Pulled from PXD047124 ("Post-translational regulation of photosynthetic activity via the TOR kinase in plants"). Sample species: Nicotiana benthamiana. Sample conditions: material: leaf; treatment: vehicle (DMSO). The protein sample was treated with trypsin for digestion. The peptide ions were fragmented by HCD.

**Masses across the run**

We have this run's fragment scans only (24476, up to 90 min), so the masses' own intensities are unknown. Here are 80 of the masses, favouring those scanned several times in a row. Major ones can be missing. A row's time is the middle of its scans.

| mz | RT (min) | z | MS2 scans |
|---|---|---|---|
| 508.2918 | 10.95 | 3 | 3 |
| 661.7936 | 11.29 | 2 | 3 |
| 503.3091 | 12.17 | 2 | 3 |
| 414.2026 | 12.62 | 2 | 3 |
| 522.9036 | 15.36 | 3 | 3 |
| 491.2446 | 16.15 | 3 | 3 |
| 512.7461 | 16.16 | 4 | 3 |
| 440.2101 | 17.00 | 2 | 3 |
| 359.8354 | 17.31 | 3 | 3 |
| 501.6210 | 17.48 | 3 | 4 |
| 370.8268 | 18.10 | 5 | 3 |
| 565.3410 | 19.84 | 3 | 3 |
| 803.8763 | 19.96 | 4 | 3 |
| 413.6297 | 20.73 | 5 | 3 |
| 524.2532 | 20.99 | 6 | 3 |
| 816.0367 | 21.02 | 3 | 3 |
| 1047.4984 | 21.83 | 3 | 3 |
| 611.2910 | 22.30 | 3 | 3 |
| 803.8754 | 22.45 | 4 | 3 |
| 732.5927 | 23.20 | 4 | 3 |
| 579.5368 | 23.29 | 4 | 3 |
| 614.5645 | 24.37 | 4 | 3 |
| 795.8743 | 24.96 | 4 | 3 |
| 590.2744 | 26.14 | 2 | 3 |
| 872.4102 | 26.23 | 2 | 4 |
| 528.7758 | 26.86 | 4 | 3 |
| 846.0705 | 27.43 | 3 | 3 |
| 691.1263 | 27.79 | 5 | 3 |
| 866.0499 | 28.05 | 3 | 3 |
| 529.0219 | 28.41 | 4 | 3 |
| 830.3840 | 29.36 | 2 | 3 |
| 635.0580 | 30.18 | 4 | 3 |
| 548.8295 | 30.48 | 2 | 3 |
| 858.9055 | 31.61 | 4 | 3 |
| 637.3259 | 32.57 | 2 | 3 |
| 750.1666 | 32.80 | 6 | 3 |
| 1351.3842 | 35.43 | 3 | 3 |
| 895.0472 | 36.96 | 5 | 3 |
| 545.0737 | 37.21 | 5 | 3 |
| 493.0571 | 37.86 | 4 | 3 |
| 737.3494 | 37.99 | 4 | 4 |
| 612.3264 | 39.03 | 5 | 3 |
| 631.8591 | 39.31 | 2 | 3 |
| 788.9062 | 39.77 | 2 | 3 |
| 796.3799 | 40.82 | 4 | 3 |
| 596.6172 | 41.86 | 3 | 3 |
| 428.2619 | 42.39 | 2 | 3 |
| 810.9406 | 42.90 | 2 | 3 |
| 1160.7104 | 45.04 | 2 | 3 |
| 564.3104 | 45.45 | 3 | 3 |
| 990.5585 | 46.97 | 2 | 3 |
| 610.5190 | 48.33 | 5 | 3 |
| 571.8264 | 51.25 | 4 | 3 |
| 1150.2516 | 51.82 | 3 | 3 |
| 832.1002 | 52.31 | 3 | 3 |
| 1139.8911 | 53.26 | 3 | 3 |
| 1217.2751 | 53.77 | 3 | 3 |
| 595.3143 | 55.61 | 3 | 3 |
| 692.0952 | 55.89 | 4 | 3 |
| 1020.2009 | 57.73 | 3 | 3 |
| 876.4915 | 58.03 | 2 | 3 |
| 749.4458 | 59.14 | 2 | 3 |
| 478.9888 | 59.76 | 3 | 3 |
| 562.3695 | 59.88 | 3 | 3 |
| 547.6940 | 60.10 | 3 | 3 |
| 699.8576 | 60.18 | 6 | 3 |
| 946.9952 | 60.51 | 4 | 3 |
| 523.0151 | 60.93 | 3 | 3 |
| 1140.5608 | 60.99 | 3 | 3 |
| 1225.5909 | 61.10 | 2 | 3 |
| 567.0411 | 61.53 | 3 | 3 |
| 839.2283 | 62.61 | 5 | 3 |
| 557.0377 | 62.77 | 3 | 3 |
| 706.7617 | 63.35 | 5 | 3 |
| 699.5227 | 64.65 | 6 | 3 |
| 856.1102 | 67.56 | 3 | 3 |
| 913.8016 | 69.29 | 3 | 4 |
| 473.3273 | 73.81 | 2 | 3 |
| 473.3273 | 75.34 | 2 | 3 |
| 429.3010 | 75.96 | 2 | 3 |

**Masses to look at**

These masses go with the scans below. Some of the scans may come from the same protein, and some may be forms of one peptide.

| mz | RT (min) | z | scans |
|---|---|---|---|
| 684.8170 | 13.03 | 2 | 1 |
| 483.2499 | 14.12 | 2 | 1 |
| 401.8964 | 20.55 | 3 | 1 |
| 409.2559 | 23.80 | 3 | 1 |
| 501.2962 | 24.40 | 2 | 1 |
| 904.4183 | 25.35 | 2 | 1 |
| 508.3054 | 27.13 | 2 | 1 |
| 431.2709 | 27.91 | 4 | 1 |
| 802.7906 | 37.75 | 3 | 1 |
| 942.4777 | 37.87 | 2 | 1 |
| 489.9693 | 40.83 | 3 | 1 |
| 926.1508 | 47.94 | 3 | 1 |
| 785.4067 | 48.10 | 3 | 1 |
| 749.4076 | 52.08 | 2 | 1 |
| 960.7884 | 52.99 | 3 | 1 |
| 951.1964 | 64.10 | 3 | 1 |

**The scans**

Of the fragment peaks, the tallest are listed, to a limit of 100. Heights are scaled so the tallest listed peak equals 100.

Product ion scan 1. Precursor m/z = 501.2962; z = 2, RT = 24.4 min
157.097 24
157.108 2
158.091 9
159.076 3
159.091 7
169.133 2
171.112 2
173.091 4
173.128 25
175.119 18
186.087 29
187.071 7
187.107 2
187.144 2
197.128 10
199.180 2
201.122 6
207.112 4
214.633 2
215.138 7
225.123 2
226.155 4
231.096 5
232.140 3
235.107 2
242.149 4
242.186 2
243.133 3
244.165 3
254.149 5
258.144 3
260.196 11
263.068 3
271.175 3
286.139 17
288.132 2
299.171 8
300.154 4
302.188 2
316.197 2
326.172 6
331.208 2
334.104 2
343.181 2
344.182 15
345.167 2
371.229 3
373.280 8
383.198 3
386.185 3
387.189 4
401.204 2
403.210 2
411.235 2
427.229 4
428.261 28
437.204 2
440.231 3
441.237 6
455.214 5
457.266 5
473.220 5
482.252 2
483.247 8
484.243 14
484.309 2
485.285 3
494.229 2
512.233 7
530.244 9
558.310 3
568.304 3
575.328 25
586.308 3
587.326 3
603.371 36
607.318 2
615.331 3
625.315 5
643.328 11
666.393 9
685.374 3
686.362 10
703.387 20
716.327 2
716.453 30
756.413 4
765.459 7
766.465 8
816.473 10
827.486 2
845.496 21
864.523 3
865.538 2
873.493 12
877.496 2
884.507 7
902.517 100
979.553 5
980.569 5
Assignments:
260.196,y2
373.280,y3
603.371,y5
302.188,y5++
716.453,y6
845.496,y7
902.517,y8
157.097,b2
286.139,b3
242.186,y2-H2O
484.309,y4-H2O
827.486,y7-H2O
884.507,y8-H2O
258.144,a3
300.154,internal-GEI
326.172,internal-EIT-H2O
344.182,internal-EIT
401.204,internal-GEIT
457.266,internal-ITEI
473.220,internal-EITE
ID: VGEITEIIK
Estimated confidence: 99%
Other candidates: none found
Source protein: Large ribosomal subunit protein uL24c (RPL24, Q02764, Nicotiana tabacum)

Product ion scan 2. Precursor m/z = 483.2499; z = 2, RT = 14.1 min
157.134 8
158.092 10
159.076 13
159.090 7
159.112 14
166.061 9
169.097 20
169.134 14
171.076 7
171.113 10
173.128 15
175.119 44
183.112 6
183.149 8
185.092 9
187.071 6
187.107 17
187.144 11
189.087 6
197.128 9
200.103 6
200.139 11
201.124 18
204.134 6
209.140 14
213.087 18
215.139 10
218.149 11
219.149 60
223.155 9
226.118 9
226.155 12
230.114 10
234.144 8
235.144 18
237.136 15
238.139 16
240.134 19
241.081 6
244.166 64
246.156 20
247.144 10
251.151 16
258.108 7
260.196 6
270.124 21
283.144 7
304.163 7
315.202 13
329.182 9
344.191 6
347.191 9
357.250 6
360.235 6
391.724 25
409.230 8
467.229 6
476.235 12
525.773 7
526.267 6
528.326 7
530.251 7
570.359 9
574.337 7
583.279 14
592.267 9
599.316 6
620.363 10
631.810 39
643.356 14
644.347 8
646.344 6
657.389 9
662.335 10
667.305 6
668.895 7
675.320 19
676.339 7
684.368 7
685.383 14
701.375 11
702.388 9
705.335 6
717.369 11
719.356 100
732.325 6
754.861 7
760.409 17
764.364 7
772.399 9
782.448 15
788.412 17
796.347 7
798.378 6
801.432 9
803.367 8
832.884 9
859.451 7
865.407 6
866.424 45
Assignments:
218.149,y2
347.191,y3
476.235,y4
662.335,y6
719.356,y7
866.424,y8
247.144,b2
304.163,b3
200.139,y2-H2O
201.124,y2-NH3
329.182,y3-H2O
219.149,a2
ID: VFGSVEEAK
Estimated confidence: 99%
Other candidates: none found
Source protein: Uncharacterized protein At3g15000, mitochondrial-like (LOC104225563, A0A1U7WLZ8, Nicotiana sylvestris)

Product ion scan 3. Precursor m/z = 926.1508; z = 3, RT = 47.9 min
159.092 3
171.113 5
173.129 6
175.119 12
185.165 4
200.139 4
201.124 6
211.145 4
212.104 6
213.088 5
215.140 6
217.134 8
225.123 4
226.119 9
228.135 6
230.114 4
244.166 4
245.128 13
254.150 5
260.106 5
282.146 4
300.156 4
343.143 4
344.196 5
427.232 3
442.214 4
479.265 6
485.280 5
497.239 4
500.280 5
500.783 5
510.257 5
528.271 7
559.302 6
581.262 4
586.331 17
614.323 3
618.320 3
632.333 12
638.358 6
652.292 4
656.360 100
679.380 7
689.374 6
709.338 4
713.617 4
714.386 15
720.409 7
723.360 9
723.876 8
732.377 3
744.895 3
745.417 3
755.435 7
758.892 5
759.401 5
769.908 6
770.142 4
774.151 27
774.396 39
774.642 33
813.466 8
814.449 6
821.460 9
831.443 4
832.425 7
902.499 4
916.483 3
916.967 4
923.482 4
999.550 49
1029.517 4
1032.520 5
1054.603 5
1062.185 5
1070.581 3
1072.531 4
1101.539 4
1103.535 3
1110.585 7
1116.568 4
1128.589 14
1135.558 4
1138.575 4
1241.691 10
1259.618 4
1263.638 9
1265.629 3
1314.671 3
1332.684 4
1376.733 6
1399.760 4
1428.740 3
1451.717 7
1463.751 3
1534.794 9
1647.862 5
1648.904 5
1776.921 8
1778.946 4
Assignments:
559.302,y5
656.360,y6
755.435,y7
902.499,y8
999.550,y9
500.280,y9++
1128.589,y10
1241.691,y11
1399.760,y13
720.409,b6
821.460,b7
1263.638,b11
1376.733,b12
1463.751,b13
732.377,b13++
1534.794,b14
1647.862,b15
1776.921,b16
638.358,y6-H2O
1110.585,y10-H2O
1101.539,y20-NH3++
1116.568,b10-H2O
723.360,b13-H2O++
758.892,b14-H2O++
282.146,internal-PPS
344.196,internal-PFV
510.257,internal-PPSLD
500.783,y9++ isotope
759.401,b14-H2O++ isotope
ID: KLPFAYTPDTELSAIEPFVPPSLDK isolated at M+1
Estimated confidence: 99%
Other candidates: none found
Source protein: M6A demethylase (ALKB1, A0A8G0QBX5, Nicotiana benthamiana)

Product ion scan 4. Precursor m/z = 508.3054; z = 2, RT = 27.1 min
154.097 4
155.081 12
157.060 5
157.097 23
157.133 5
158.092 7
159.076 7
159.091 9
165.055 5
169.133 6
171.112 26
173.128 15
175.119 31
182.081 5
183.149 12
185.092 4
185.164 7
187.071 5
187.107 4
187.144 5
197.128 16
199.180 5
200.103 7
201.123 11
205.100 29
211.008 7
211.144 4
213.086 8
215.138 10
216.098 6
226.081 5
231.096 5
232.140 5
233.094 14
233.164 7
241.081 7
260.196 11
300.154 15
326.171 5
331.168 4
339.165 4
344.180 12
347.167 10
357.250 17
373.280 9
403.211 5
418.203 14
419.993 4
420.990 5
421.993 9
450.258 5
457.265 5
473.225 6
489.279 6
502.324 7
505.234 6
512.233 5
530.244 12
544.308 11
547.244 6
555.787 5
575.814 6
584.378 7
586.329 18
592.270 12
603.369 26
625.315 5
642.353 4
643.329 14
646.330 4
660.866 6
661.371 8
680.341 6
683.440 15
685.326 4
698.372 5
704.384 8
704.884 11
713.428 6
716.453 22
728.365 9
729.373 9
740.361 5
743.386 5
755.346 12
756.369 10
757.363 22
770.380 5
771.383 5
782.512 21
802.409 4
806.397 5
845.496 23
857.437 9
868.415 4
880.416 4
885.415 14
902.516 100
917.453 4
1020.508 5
Assignments:
260.196,y2
373.280,y3
502.324,y4
603.369,y5
716.453,y6
845.496,y7
902.516,y8
171.112,b2
300.154,b3
643.329,b6
625.315,b6-H2O
326.171,internal-EIT-H2O
344.180,internal-EIT
457.265,internal-ITEI
473.225,internal-EITE
ID: IGEITEIIK
Estimated confidence: 99%
Other candidates: none found
Source protein: a variant or close relative of Large ribosomal subunit protein uL24c (RPL24, Q02764, Nicotiana tabacum)

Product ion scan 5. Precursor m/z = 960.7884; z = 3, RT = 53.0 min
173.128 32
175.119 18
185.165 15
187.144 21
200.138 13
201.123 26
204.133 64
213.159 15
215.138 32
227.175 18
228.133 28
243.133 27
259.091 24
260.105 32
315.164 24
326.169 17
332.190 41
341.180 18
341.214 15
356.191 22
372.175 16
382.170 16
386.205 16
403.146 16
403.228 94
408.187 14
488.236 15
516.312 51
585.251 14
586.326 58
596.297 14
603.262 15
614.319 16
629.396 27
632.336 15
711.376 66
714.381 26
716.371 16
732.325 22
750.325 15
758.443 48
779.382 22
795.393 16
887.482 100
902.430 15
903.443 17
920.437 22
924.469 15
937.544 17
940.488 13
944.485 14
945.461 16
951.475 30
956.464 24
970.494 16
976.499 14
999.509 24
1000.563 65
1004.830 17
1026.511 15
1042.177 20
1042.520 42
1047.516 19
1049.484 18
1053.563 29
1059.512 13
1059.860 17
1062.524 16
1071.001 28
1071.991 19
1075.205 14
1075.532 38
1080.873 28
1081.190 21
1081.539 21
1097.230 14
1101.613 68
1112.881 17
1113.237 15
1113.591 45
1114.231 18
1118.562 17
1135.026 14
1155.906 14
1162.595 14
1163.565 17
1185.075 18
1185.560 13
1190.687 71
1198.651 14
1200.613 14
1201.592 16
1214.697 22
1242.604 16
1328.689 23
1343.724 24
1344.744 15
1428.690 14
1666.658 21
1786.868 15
Assignments:
204.133,y2
332.190,y3
403.228,y4
516.312,y5
629.396,y6
758.443,y7
887.482,y8
1000.563,y9
1101.613,y10
1214.697,y11
1343.724,y12
201.123,b2
488.236,b5
603.262,b6
750.325,b7
920.437,b9
1049.484,b10
1666.658,b15
315.164,y3-NH3
386.205,y4-NH3
341.180,b4-H2O
585.251,b6-H2O
732.325,b7-H2O
902.430,b9-H2O
173.128,a2
372.175,internal-EEL
403.146,internal-SAED
ID: SLSAEDFGLEDDEEELTLEEILAQGK
Estimated confidence: 99%
Other candidates: none found
Source protein: Protein THALLO isoform X1 (LOC107811333, A0A1S4BS60, Nicotiana tabacum)

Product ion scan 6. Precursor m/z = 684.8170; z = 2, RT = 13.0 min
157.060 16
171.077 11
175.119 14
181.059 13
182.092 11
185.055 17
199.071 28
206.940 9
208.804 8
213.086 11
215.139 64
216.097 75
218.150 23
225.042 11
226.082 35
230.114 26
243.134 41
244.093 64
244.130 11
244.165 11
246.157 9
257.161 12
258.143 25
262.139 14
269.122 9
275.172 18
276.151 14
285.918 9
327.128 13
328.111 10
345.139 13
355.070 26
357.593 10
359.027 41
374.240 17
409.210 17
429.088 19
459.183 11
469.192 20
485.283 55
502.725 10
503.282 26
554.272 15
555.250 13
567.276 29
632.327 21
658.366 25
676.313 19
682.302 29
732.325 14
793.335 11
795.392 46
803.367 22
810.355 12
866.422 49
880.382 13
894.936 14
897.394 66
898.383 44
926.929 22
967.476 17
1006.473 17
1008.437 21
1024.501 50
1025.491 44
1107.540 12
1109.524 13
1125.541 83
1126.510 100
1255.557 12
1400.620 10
Assignments:
275.172,y2
374.240,y3
503.282,y4
632.327,y5
795.392,y6
866.422,y7
967.476,y8
1024.501,y9
1125.541,y10
244.093,b2
345.139,b3
257.161,y2-H2O
258.143,y2-NH3
1006.473,y9-H2O
1107.540,y10-H2O
554.272,y10-H2O++
226.082,b2-H2O
327.128,b3-H2O
328.111,b3-NH3
216.097,a2
676.313,precursor-NH3++
230.114,internal-GTA
ID: NETGTAYEEVQK
Estimated confidence: 99%
Other candidates: none found
Source protein: Protein THALLO isoform X1 (LOC107811333, A0A1S4BS60, Nicotiana tabacum)

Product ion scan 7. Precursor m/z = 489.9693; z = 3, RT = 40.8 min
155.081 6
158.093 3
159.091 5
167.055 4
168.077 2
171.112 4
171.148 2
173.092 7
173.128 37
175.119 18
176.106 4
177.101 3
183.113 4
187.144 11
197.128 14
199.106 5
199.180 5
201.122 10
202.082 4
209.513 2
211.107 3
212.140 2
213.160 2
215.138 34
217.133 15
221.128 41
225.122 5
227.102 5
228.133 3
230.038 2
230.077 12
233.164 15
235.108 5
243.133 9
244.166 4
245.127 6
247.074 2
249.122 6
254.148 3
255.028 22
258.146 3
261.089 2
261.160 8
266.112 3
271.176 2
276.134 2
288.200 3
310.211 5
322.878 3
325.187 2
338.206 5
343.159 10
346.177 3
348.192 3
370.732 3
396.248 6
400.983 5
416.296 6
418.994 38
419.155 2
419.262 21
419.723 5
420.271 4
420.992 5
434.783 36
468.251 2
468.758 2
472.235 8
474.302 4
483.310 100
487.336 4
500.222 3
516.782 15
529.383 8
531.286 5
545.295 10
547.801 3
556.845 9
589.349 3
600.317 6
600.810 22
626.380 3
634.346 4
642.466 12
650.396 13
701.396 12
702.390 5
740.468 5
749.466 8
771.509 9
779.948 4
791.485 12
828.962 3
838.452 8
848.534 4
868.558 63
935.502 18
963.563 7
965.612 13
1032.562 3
Assignments:
416.296,y3
529.383,y4
642.466,y5
771.509,y6
868.558,y7
434.783,y7++
965.612,y8
483.310,y8++
556.845,y9++
243.133,b2
474.302,y8-H2O++
225.122,b2-H2O
338.206,b3-H2O
215.138,a2
ID: ELIFPPELLLRK
Estimated confidence: 99%
Other candidates: none found
Source protein: xanthine dehydrogenase (LOC104224061, A0A1U7W5N1, Nicotiana sylvestris)

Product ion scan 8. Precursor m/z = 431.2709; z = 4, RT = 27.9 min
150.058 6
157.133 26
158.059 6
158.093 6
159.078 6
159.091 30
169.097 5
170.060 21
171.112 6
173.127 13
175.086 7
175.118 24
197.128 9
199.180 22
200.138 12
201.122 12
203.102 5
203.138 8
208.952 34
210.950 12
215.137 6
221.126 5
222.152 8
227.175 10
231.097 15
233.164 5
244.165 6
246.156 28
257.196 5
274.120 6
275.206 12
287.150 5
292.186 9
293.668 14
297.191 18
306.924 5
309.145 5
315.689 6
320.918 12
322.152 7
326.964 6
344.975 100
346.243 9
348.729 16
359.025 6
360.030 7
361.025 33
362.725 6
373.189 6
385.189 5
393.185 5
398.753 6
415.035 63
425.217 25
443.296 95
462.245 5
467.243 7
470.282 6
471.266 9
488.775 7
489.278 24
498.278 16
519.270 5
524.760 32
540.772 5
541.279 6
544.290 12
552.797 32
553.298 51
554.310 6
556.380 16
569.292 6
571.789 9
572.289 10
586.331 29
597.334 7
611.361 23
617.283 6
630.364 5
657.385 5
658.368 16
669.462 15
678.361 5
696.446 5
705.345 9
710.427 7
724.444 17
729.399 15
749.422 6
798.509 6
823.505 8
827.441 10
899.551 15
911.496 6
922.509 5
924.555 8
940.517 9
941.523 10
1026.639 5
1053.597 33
Assignments:
275.206,y2
346.243,y3
443.296,y4
222.152,y4++
556.380,y5
669.462,y6
798.509,y7
899.551,y8
227.175,b2
611.361,b5
724.444,b6
362.725,b6++
823.505,b7
924.555,b8
1053.597,b9
257.196,y2-H2O
199.180,a2
696.446,a6
297.191,internal-PAK
385.189,internal-NRN
498.278,internal-LNRN
ID: ILNRNIVTEILPAKK
Estimated confidence: 50%
Other candidates: LLNRNIVTEILPAKK, 50%
Source protein: Peptide methionine sulfoxide reductase (LOC104235451, A0A1U7XKP6, Nicotiana sylvestris)

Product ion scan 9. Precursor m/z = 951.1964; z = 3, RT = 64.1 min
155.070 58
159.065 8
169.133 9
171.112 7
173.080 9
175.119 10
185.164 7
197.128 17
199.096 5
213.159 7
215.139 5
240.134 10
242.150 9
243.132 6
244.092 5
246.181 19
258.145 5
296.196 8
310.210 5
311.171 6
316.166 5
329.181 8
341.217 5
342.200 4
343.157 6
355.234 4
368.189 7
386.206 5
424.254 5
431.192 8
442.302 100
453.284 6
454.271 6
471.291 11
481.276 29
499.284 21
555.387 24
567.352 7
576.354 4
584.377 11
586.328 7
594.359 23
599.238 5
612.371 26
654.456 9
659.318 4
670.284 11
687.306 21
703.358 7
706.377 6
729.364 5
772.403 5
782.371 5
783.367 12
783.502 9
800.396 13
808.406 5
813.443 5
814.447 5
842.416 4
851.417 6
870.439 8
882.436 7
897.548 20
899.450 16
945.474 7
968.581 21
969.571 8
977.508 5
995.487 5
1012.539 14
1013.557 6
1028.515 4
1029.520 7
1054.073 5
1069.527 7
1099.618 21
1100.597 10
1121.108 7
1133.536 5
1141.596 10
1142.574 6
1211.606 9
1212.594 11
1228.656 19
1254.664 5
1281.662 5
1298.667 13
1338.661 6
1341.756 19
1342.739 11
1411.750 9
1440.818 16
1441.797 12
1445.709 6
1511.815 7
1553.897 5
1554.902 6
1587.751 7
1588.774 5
Assignments:
246.181,y2
442.302,y4
555.387,y5
654.456,y6
783.502,y7
897.548,y8
968.581,y9
1099.618,y10
1228.656,y11
1341.756,y12
1440.818,y13
1553.897,y14
258.145,b3
329.181,b4
386.206,b5
499.284,b6
612.371,b7
1298.667,b14
1411.750,b15
240.134,b3-H2O
311.171,b4-H2O
368.189,b5-H2O
481.276,b6-H2O
594.359,b7-H2O
1281.662,b14-NH3
471.291,a6
584.377,a7
169.133,internal-PV-CO
171.112,internal-GL
185.164,internal-IV-CO
197.128,internal-PV
213.159,internal-IV
215.139,internal-LE-CO
242.150,internal-LAG
243.132,internal-LE
244.092,internal-NE
296.196,internal-PVV
310.210,internal-VLP
316.166,internal-PFA
342.200,internal-VLE
355.234,internal-LAGL
431.192,internal-PFAD
1554.902,y14 isotope
ID: GSLAGLLPFADANAIVLEMANEVLPVVK
Estimated confidence: 99%
Other candidates: none found
Source protein: Uncharacterized protein LOC104240399 (LOC104240399, A0A1U7Y431, Nicotiana sylvestris)

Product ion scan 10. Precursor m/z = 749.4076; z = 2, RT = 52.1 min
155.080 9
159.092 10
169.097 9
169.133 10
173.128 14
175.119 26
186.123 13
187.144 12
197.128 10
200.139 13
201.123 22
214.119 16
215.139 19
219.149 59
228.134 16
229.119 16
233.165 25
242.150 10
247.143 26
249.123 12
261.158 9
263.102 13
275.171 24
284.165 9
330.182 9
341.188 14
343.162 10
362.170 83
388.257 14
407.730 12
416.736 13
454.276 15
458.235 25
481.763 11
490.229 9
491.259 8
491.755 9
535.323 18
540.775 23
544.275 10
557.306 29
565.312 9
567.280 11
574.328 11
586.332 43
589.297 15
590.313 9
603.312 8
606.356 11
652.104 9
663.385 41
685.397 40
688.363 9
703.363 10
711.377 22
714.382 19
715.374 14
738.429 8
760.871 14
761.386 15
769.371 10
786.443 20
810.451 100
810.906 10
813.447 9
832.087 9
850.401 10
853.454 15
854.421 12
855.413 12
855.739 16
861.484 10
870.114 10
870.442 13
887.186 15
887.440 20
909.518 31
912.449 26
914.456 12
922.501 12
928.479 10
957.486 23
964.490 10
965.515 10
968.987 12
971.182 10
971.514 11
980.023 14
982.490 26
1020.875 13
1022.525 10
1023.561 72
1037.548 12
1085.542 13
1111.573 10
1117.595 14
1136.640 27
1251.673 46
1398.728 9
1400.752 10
Assignments:
275.171,y3
388.257,y4
535.323,y5
606.356,y6
663.385,y7
810.451,y8
909.518,y9
1023.561,y10
1136.640,y11
1251.673,y12
1398.728,y13
247.143,b2
362.170,b3
589.297,b5
688.363,b6
200.139,y2-H2O
201.123,y2-NH3
219.149,a2
242.150,internal-LGA
343.162,internal-DIN
490.229,internal-FDIN
ID: VFDINVFGAFLGAK
Estimated confidence: 99%
Other candidates: none found
Source protein: Secoisolariciresinol dehydrogenase-like (LOC104215400, A0A1U7V5P3, Nicotiana sylvestris)

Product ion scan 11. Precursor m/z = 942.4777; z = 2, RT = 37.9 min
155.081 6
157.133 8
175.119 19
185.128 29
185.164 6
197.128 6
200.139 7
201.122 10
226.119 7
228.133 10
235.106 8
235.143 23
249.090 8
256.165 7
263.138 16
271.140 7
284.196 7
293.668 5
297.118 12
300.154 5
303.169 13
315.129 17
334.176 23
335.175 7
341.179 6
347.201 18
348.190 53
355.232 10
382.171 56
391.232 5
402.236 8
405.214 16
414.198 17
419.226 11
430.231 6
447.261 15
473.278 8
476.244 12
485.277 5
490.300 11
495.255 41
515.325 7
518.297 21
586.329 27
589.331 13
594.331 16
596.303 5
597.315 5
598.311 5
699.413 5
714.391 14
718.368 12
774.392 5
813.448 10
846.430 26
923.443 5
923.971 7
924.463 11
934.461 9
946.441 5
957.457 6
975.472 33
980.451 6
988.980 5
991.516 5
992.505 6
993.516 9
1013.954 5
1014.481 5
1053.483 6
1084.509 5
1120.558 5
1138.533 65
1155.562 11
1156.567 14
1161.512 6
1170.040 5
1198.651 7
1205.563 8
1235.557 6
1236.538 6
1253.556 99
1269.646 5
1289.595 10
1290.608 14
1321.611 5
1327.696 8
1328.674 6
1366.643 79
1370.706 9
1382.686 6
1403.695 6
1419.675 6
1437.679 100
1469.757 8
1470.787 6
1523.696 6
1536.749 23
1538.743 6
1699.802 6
Assignments:
175.119,y1
347.201,y3
476.244,y4
589.331,y5
718.368,y6
846.430,y7
975.472,y8
1138.533,y9
1253.556,y10
1366.643,y11
1437.679,y12
1536.749,y13
1699.802,y14
185.128,b2
348.190,b3
447.261,b4
518.297,b5
957.457,y8-H2O
1235.557,y10-H2O
1236.538,y10-NH3
1419.675,y12-H2O
157.133,a2
490.300,a5
235.106,internal-AY
235.143,internal-YV-CO
263.138,internal-YV
284.196,internal-VAL
300.154,internal-ALD
334.176,internal-AYV
405.214,internal-AYVA
ID: LAYVALDYEQELETAR
Estimated confidence: 99%
Other candidates: none found
Source protein: Actin-54 (P93373, Nicotiana tabacum)

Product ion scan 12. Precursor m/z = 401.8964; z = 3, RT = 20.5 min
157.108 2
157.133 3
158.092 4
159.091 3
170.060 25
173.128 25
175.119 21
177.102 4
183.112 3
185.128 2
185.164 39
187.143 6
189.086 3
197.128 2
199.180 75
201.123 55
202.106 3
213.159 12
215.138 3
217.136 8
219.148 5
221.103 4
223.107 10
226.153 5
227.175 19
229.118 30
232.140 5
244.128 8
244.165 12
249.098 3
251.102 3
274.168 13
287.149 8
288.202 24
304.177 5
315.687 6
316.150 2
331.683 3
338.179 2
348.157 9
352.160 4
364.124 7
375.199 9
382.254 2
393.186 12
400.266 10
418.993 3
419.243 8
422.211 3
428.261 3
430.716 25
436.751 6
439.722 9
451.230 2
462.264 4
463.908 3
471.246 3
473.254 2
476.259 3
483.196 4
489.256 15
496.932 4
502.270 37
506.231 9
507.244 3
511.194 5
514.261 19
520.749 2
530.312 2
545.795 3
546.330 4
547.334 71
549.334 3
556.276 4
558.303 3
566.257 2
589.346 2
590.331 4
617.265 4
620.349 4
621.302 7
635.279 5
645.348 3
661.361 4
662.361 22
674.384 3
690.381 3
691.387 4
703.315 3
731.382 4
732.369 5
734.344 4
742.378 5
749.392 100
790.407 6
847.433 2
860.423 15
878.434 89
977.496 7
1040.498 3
Assignments:
244.165,y2
400.266,y3
547.334,y4
274.168,y4++
662.361,y5
331.683,y5++
749.392,y6
375.199,y6++
878.434,y7
439.722,y7++
977.496,y8
489.256,y8++
545.795,y9++
227.175,b2
226.153,y2-H2O
382.254,y3-H2O
530.312,y4-NH3
731.382,y6-H2O
732.369,y6-NH3
860.423,y7-H2O
430.716,y7-H2O++
199.180,a2
185.164,internal-LV-CO
201.123,internal-VE-CO
213.159,internal-LV
229.118,internal-VE
304.177,internal-FR
316.150,internal-VES
506.231,internal-SDFR
ID: LLVESDFRPK
Estimated confidence: 99%
Other candidates: none found
Source protein: xanthine dehydrogenase (LOC104224061, A0A1U7W5N1, Nicotiana sylvestris)

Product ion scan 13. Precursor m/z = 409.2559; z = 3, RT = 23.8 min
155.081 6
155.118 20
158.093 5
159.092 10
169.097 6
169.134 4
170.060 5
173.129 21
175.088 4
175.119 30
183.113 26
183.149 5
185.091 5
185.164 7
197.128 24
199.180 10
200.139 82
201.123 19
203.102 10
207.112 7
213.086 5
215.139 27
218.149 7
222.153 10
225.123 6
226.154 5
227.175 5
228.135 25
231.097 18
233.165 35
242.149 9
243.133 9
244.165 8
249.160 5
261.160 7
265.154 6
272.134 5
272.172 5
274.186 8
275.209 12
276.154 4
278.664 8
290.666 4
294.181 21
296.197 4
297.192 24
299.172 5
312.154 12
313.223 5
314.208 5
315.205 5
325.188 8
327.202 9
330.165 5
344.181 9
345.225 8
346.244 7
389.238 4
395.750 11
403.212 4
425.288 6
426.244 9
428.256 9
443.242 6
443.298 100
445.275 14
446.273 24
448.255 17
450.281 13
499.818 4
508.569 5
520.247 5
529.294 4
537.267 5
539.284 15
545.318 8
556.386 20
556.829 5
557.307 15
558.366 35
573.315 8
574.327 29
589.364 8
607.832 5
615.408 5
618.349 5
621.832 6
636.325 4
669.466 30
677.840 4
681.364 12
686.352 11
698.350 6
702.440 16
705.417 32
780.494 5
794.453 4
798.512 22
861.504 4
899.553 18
Assignments:
275.209,y2
346.244,y3
443.298,y4
222.153,y4++
556.386,y5
669.466,y6
798.512,y7
899.553,y8
450.281,y8++
499.818,y9++
228.135,b2
327.202,b3
428.256,b4
425.288,y4-H2O
780.494,y7-H2O
539.284,b5-H2O
200.139,a2
296.197,internal-IVT-H2O
297.192,internal-PAK
312.154,internal-VTE-H2O
314.208,internal-IVT
330.165,internal-VTE
344.181,internal-TEI
ID: NIVTEILPAKK
Estimated confidence: 99%
Other candidates: none found
Source protein: Peptide methionine sulfoxide reductase (LOC104235451, A0A1U7XKP6, Nicotiana sylvestris)

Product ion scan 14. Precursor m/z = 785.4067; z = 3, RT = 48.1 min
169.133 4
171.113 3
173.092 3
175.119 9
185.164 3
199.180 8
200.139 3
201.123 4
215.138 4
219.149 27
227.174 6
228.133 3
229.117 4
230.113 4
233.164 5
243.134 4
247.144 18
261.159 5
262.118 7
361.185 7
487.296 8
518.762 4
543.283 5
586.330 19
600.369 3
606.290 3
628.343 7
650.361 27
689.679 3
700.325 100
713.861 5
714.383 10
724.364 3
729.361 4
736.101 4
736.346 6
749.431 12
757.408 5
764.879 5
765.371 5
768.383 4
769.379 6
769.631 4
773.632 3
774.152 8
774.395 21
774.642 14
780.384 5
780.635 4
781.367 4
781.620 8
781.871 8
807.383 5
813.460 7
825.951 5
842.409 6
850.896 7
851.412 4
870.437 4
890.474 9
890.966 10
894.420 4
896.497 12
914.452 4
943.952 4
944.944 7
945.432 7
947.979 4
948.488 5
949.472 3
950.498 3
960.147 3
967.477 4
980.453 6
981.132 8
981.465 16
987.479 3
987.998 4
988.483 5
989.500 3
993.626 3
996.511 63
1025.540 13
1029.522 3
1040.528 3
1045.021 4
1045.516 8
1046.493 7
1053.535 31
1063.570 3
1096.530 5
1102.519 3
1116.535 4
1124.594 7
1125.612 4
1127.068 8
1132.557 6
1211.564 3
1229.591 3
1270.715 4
Assignments:
175.119,y1
487.296,y4
650.361,y5
749.431,y6
896.497,y7
1025.540,y8
825.951,y13++
890.474,y14++
947.979,y15++
996.511,y16++
1053.535,y17++
1127.068,y18++
247.144,b2
361.185,b3
987.998,y16-NH3++
1045.021,y17-NH3++
1211.564,b10-NH3
606.290,b10-NH3++
219.149,a2
948.488,y15++ isotope
1045.516,y17-NH3++ isotope
ID: VFNPDEQREIVEFVYALQR isolated at M+2
Estimated confidence: 99%
Other candidates: none found
Source protein: M6A demethylase (ALKB1, A0A8G0QBX5, Nicotiana benthamiana)

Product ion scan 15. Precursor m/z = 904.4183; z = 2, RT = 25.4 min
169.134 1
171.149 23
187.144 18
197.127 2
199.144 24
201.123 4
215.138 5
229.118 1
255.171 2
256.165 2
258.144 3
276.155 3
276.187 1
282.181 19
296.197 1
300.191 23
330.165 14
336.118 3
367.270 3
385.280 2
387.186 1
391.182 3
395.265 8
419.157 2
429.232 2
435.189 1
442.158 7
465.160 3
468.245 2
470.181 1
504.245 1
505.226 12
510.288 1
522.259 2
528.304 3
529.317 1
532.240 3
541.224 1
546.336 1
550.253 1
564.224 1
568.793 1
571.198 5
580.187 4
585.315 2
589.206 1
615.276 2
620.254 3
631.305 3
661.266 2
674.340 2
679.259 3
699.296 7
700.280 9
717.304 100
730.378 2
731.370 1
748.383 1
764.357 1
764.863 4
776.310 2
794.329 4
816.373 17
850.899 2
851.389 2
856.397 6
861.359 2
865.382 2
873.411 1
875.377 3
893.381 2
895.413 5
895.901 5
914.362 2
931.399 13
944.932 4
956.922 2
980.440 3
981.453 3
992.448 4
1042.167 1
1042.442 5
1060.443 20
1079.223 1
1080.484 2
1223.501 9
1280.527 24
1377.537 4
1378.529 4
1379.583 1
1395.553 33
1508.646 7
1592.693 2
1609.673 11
Assignments:
276.155,y2
391.182,y3
505.226,y4
620.254,y5
717.304,y6
816.373,y7
931.399,y8
1060.443,y9
1223.501,y10
1280.527,y11
1395.553,y12
1508.646,y13
1609.673,y14
199.144,b2
300.191,b3
528.304,b5
748.383,b7
992.448,b9
258.144,y2-H2O
699.296,y6-H2O
700.280,y6-NH3
1377.537,y12-H2O
1378.529,y12-NH3
282.181,b3-H2O
395.265,b4-H2O
510.288,b5-H2O
730.378,b7-H2O
171.149,a2
895.413,precursor-H2O++
895.901,precursor-NH3++
169.134,internal-VP-CO
187.144,internal-TI-CO
197.127,internal-VP
201.123,internal-VT
215.138,internal-TI
229.118,internal-ID
330.165,internal-TID
336.118,internal-DGY
387.186,internal-TIDG
429.232,internal-VTID
442.158,internal-PDND
465.160,internal-DGYE
571.198,internal-PDNDE
ID: VVTIDGYEDVPDNDEK
Estimated confidence: 99%
Other candidates: none found
Source protein: Actinidain (LOC104225040, A0A1U7W4Z0, Nicotiana sylvestris)

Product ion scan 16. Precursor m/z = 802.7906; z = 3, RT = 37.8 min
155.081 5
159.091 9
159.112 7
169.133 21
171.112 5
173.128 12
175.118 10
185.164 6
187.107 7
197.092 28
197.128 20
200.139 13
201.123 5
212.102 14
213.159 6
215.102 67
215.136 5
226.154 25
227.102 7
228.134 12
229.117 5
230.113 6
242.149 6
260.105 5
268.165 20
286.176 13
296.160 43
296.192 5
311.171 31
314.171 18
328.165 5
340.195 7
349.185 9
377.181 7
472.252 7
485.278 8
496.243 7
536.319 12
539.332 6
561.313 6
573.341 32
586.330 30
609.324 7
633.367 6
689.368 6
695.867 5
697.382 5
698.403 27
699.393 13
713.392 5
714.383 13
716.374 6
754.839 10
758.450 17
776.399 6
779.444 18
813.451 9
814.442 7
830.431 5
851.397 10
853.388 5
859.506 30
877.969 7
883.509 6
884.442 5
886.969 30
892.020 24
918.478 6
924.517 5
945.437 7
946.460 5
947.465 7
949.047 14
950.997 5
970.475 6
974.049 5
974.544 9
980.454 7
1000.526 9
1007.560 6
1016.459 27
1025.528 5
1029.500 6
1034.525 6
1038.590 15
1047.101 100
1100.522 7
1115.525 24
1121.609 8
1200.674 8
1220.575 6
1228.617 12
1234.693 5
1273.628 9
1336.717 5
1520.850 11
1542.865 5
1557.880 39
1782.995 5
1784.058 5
Assignments:
573.341,y5
758.450,y7
859.506,y8
1200.674,y11
1557.880,y14
779.444,y14++
892.020,y16++
949.047,y17++
1047.101,y19++
698.403,y19+++
215.102,b2
314.171,b3
883.509,y16-NH3++
1038.590,y19-NH3++
197.092,b2-H2O
296.160,b3-H2O
187.107,a2
286.176,a3
311.171,internal-PVN
340.195,internal-NPK
472.252,internal-PFLN
536.319,internal-PVNPK
633.367,internal-PVNPKP
ID: [Acetyl]-ATVPVNPKPFLNNLTGKPVMVK
Estimated confidence: 90%
Other candidates: none found
Source protein: Sm protein F (LOC104212107, A0A1U7V3Q6, Nicotiana sylvestris)

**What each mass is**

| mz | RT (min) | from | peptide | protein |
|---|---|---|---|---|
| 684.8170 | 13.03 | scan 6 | NETGTAYEEVQK | Protein THALLO isoform X1 (A0A1S4BS60) |
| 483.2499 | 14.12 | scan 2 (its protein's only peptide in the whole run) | VFGSVEEAK | Uncharacterized protein At3g15000, mitochondrial-like (A0A1U7WLZ8) (rests on one peptide) |
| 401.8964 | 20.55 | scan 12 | LLVESDFRPK | xanthine dehydrogenase (A0A1U7W5N1) |
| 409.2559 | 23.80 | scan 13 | NIVTEILPAKK | Peptide methionine sulfoxide reductase (A0A1U7XKP6) |
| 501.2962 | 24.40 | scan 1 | VGEITEIIK | RPL24 |
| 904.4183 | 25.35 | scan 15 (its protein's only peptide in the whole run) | VVTIDGYEDVPDNDEK | Actinidain (A0A1U7W4Z0) (rests on one peptide) |
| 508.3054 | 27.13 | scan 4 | IGEITEIIK | a variant or close relative of RPL24 |
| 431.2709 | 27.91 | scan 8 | ILNRNIVTEILPAKK (I or L uncertain) | Peptide methionine sulfoxide reductase (A0A1U7XKP6) |
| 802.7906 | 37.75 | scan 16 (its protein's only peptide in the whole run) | [Acetyl]-ATVPVNPKPFLNNLTGKPVMVK | Sm protein F (A0A1U7V3Q6) (rests on one peptide) |
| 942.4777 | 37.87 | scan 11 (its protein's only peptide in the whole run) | LAYVALDYEQELETAR | Actin-54 (P93373) (rests on one peptide) |
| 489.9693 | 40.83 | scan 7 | ELIFPPELLLRK | xanthine dehydrogenase (A0A1U7W5N1) |
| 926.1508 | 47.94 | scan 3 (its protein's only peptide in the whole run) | KLPFAYTPDTELSAIEPFVPPSLDK isolated at M+1 | ALKB1 (rests on one peptide) |
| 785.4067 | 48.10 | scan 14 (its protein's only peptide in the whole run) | VFNPDEQREIVEFVYALQR isolated at M+2 | ALKB1 (rests on one peptide) |
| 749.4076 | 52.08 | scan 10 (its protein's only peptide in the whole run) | VFDINVFGAFLGAK | Secoisolariciresinol dehydrogenase-like (A0A1U7V5P3) (rests on one peptide) |
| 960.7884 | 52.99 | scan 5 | SLSAEDFGLEDDEEELTLEEILAQGK | Protein THALLO isoform X1 (A0A1S4BS60) |
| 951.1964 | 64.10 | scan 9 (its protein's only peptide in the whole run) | GSLAGLLPFADANAIVLEMANEVLPVVK | Uncharacterized protein LOC104240399 (A0A1U7Y431) (rests on one peptide) |

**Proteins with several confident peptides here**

- Scans 1 and 4: 2 peptides of Large ribosomal subunit protein uL24c (RPL24, Q02764, Nicotiana tabacum) or of its close relatives.
- Scans 3 and 14: 2 peptides of M6A demethylase (ALKB1, A0A8G0QBX5, Nicotiana benthamiana). These scans cover residues 171-189 and 366-390 of its 439 residues.
- Scans 5 and 6: 2 peptides of Protein THALLO isoform X1 (LOC107811333, A0A1S4BS60, Nicotiana tabacum). These scans cover residues 167-192 and 205-216 of its 657 residues.
- Scans 7 and 12: 2 peptides of xanthine dehydrogenase (LOC104224061, A0A1U7W5N1, Nicotiana sylvestris). These scans cover residues 247-258 and 1357-1366 of its 1369 residues.
- Scans 8 and 13: 2 peptides of Peptide methionine sulfoxide reductase (LOC104235451, A0A1U7XKP6, Nicotiana sylvestris). These scans cover residues 207-221 of its 257 residues.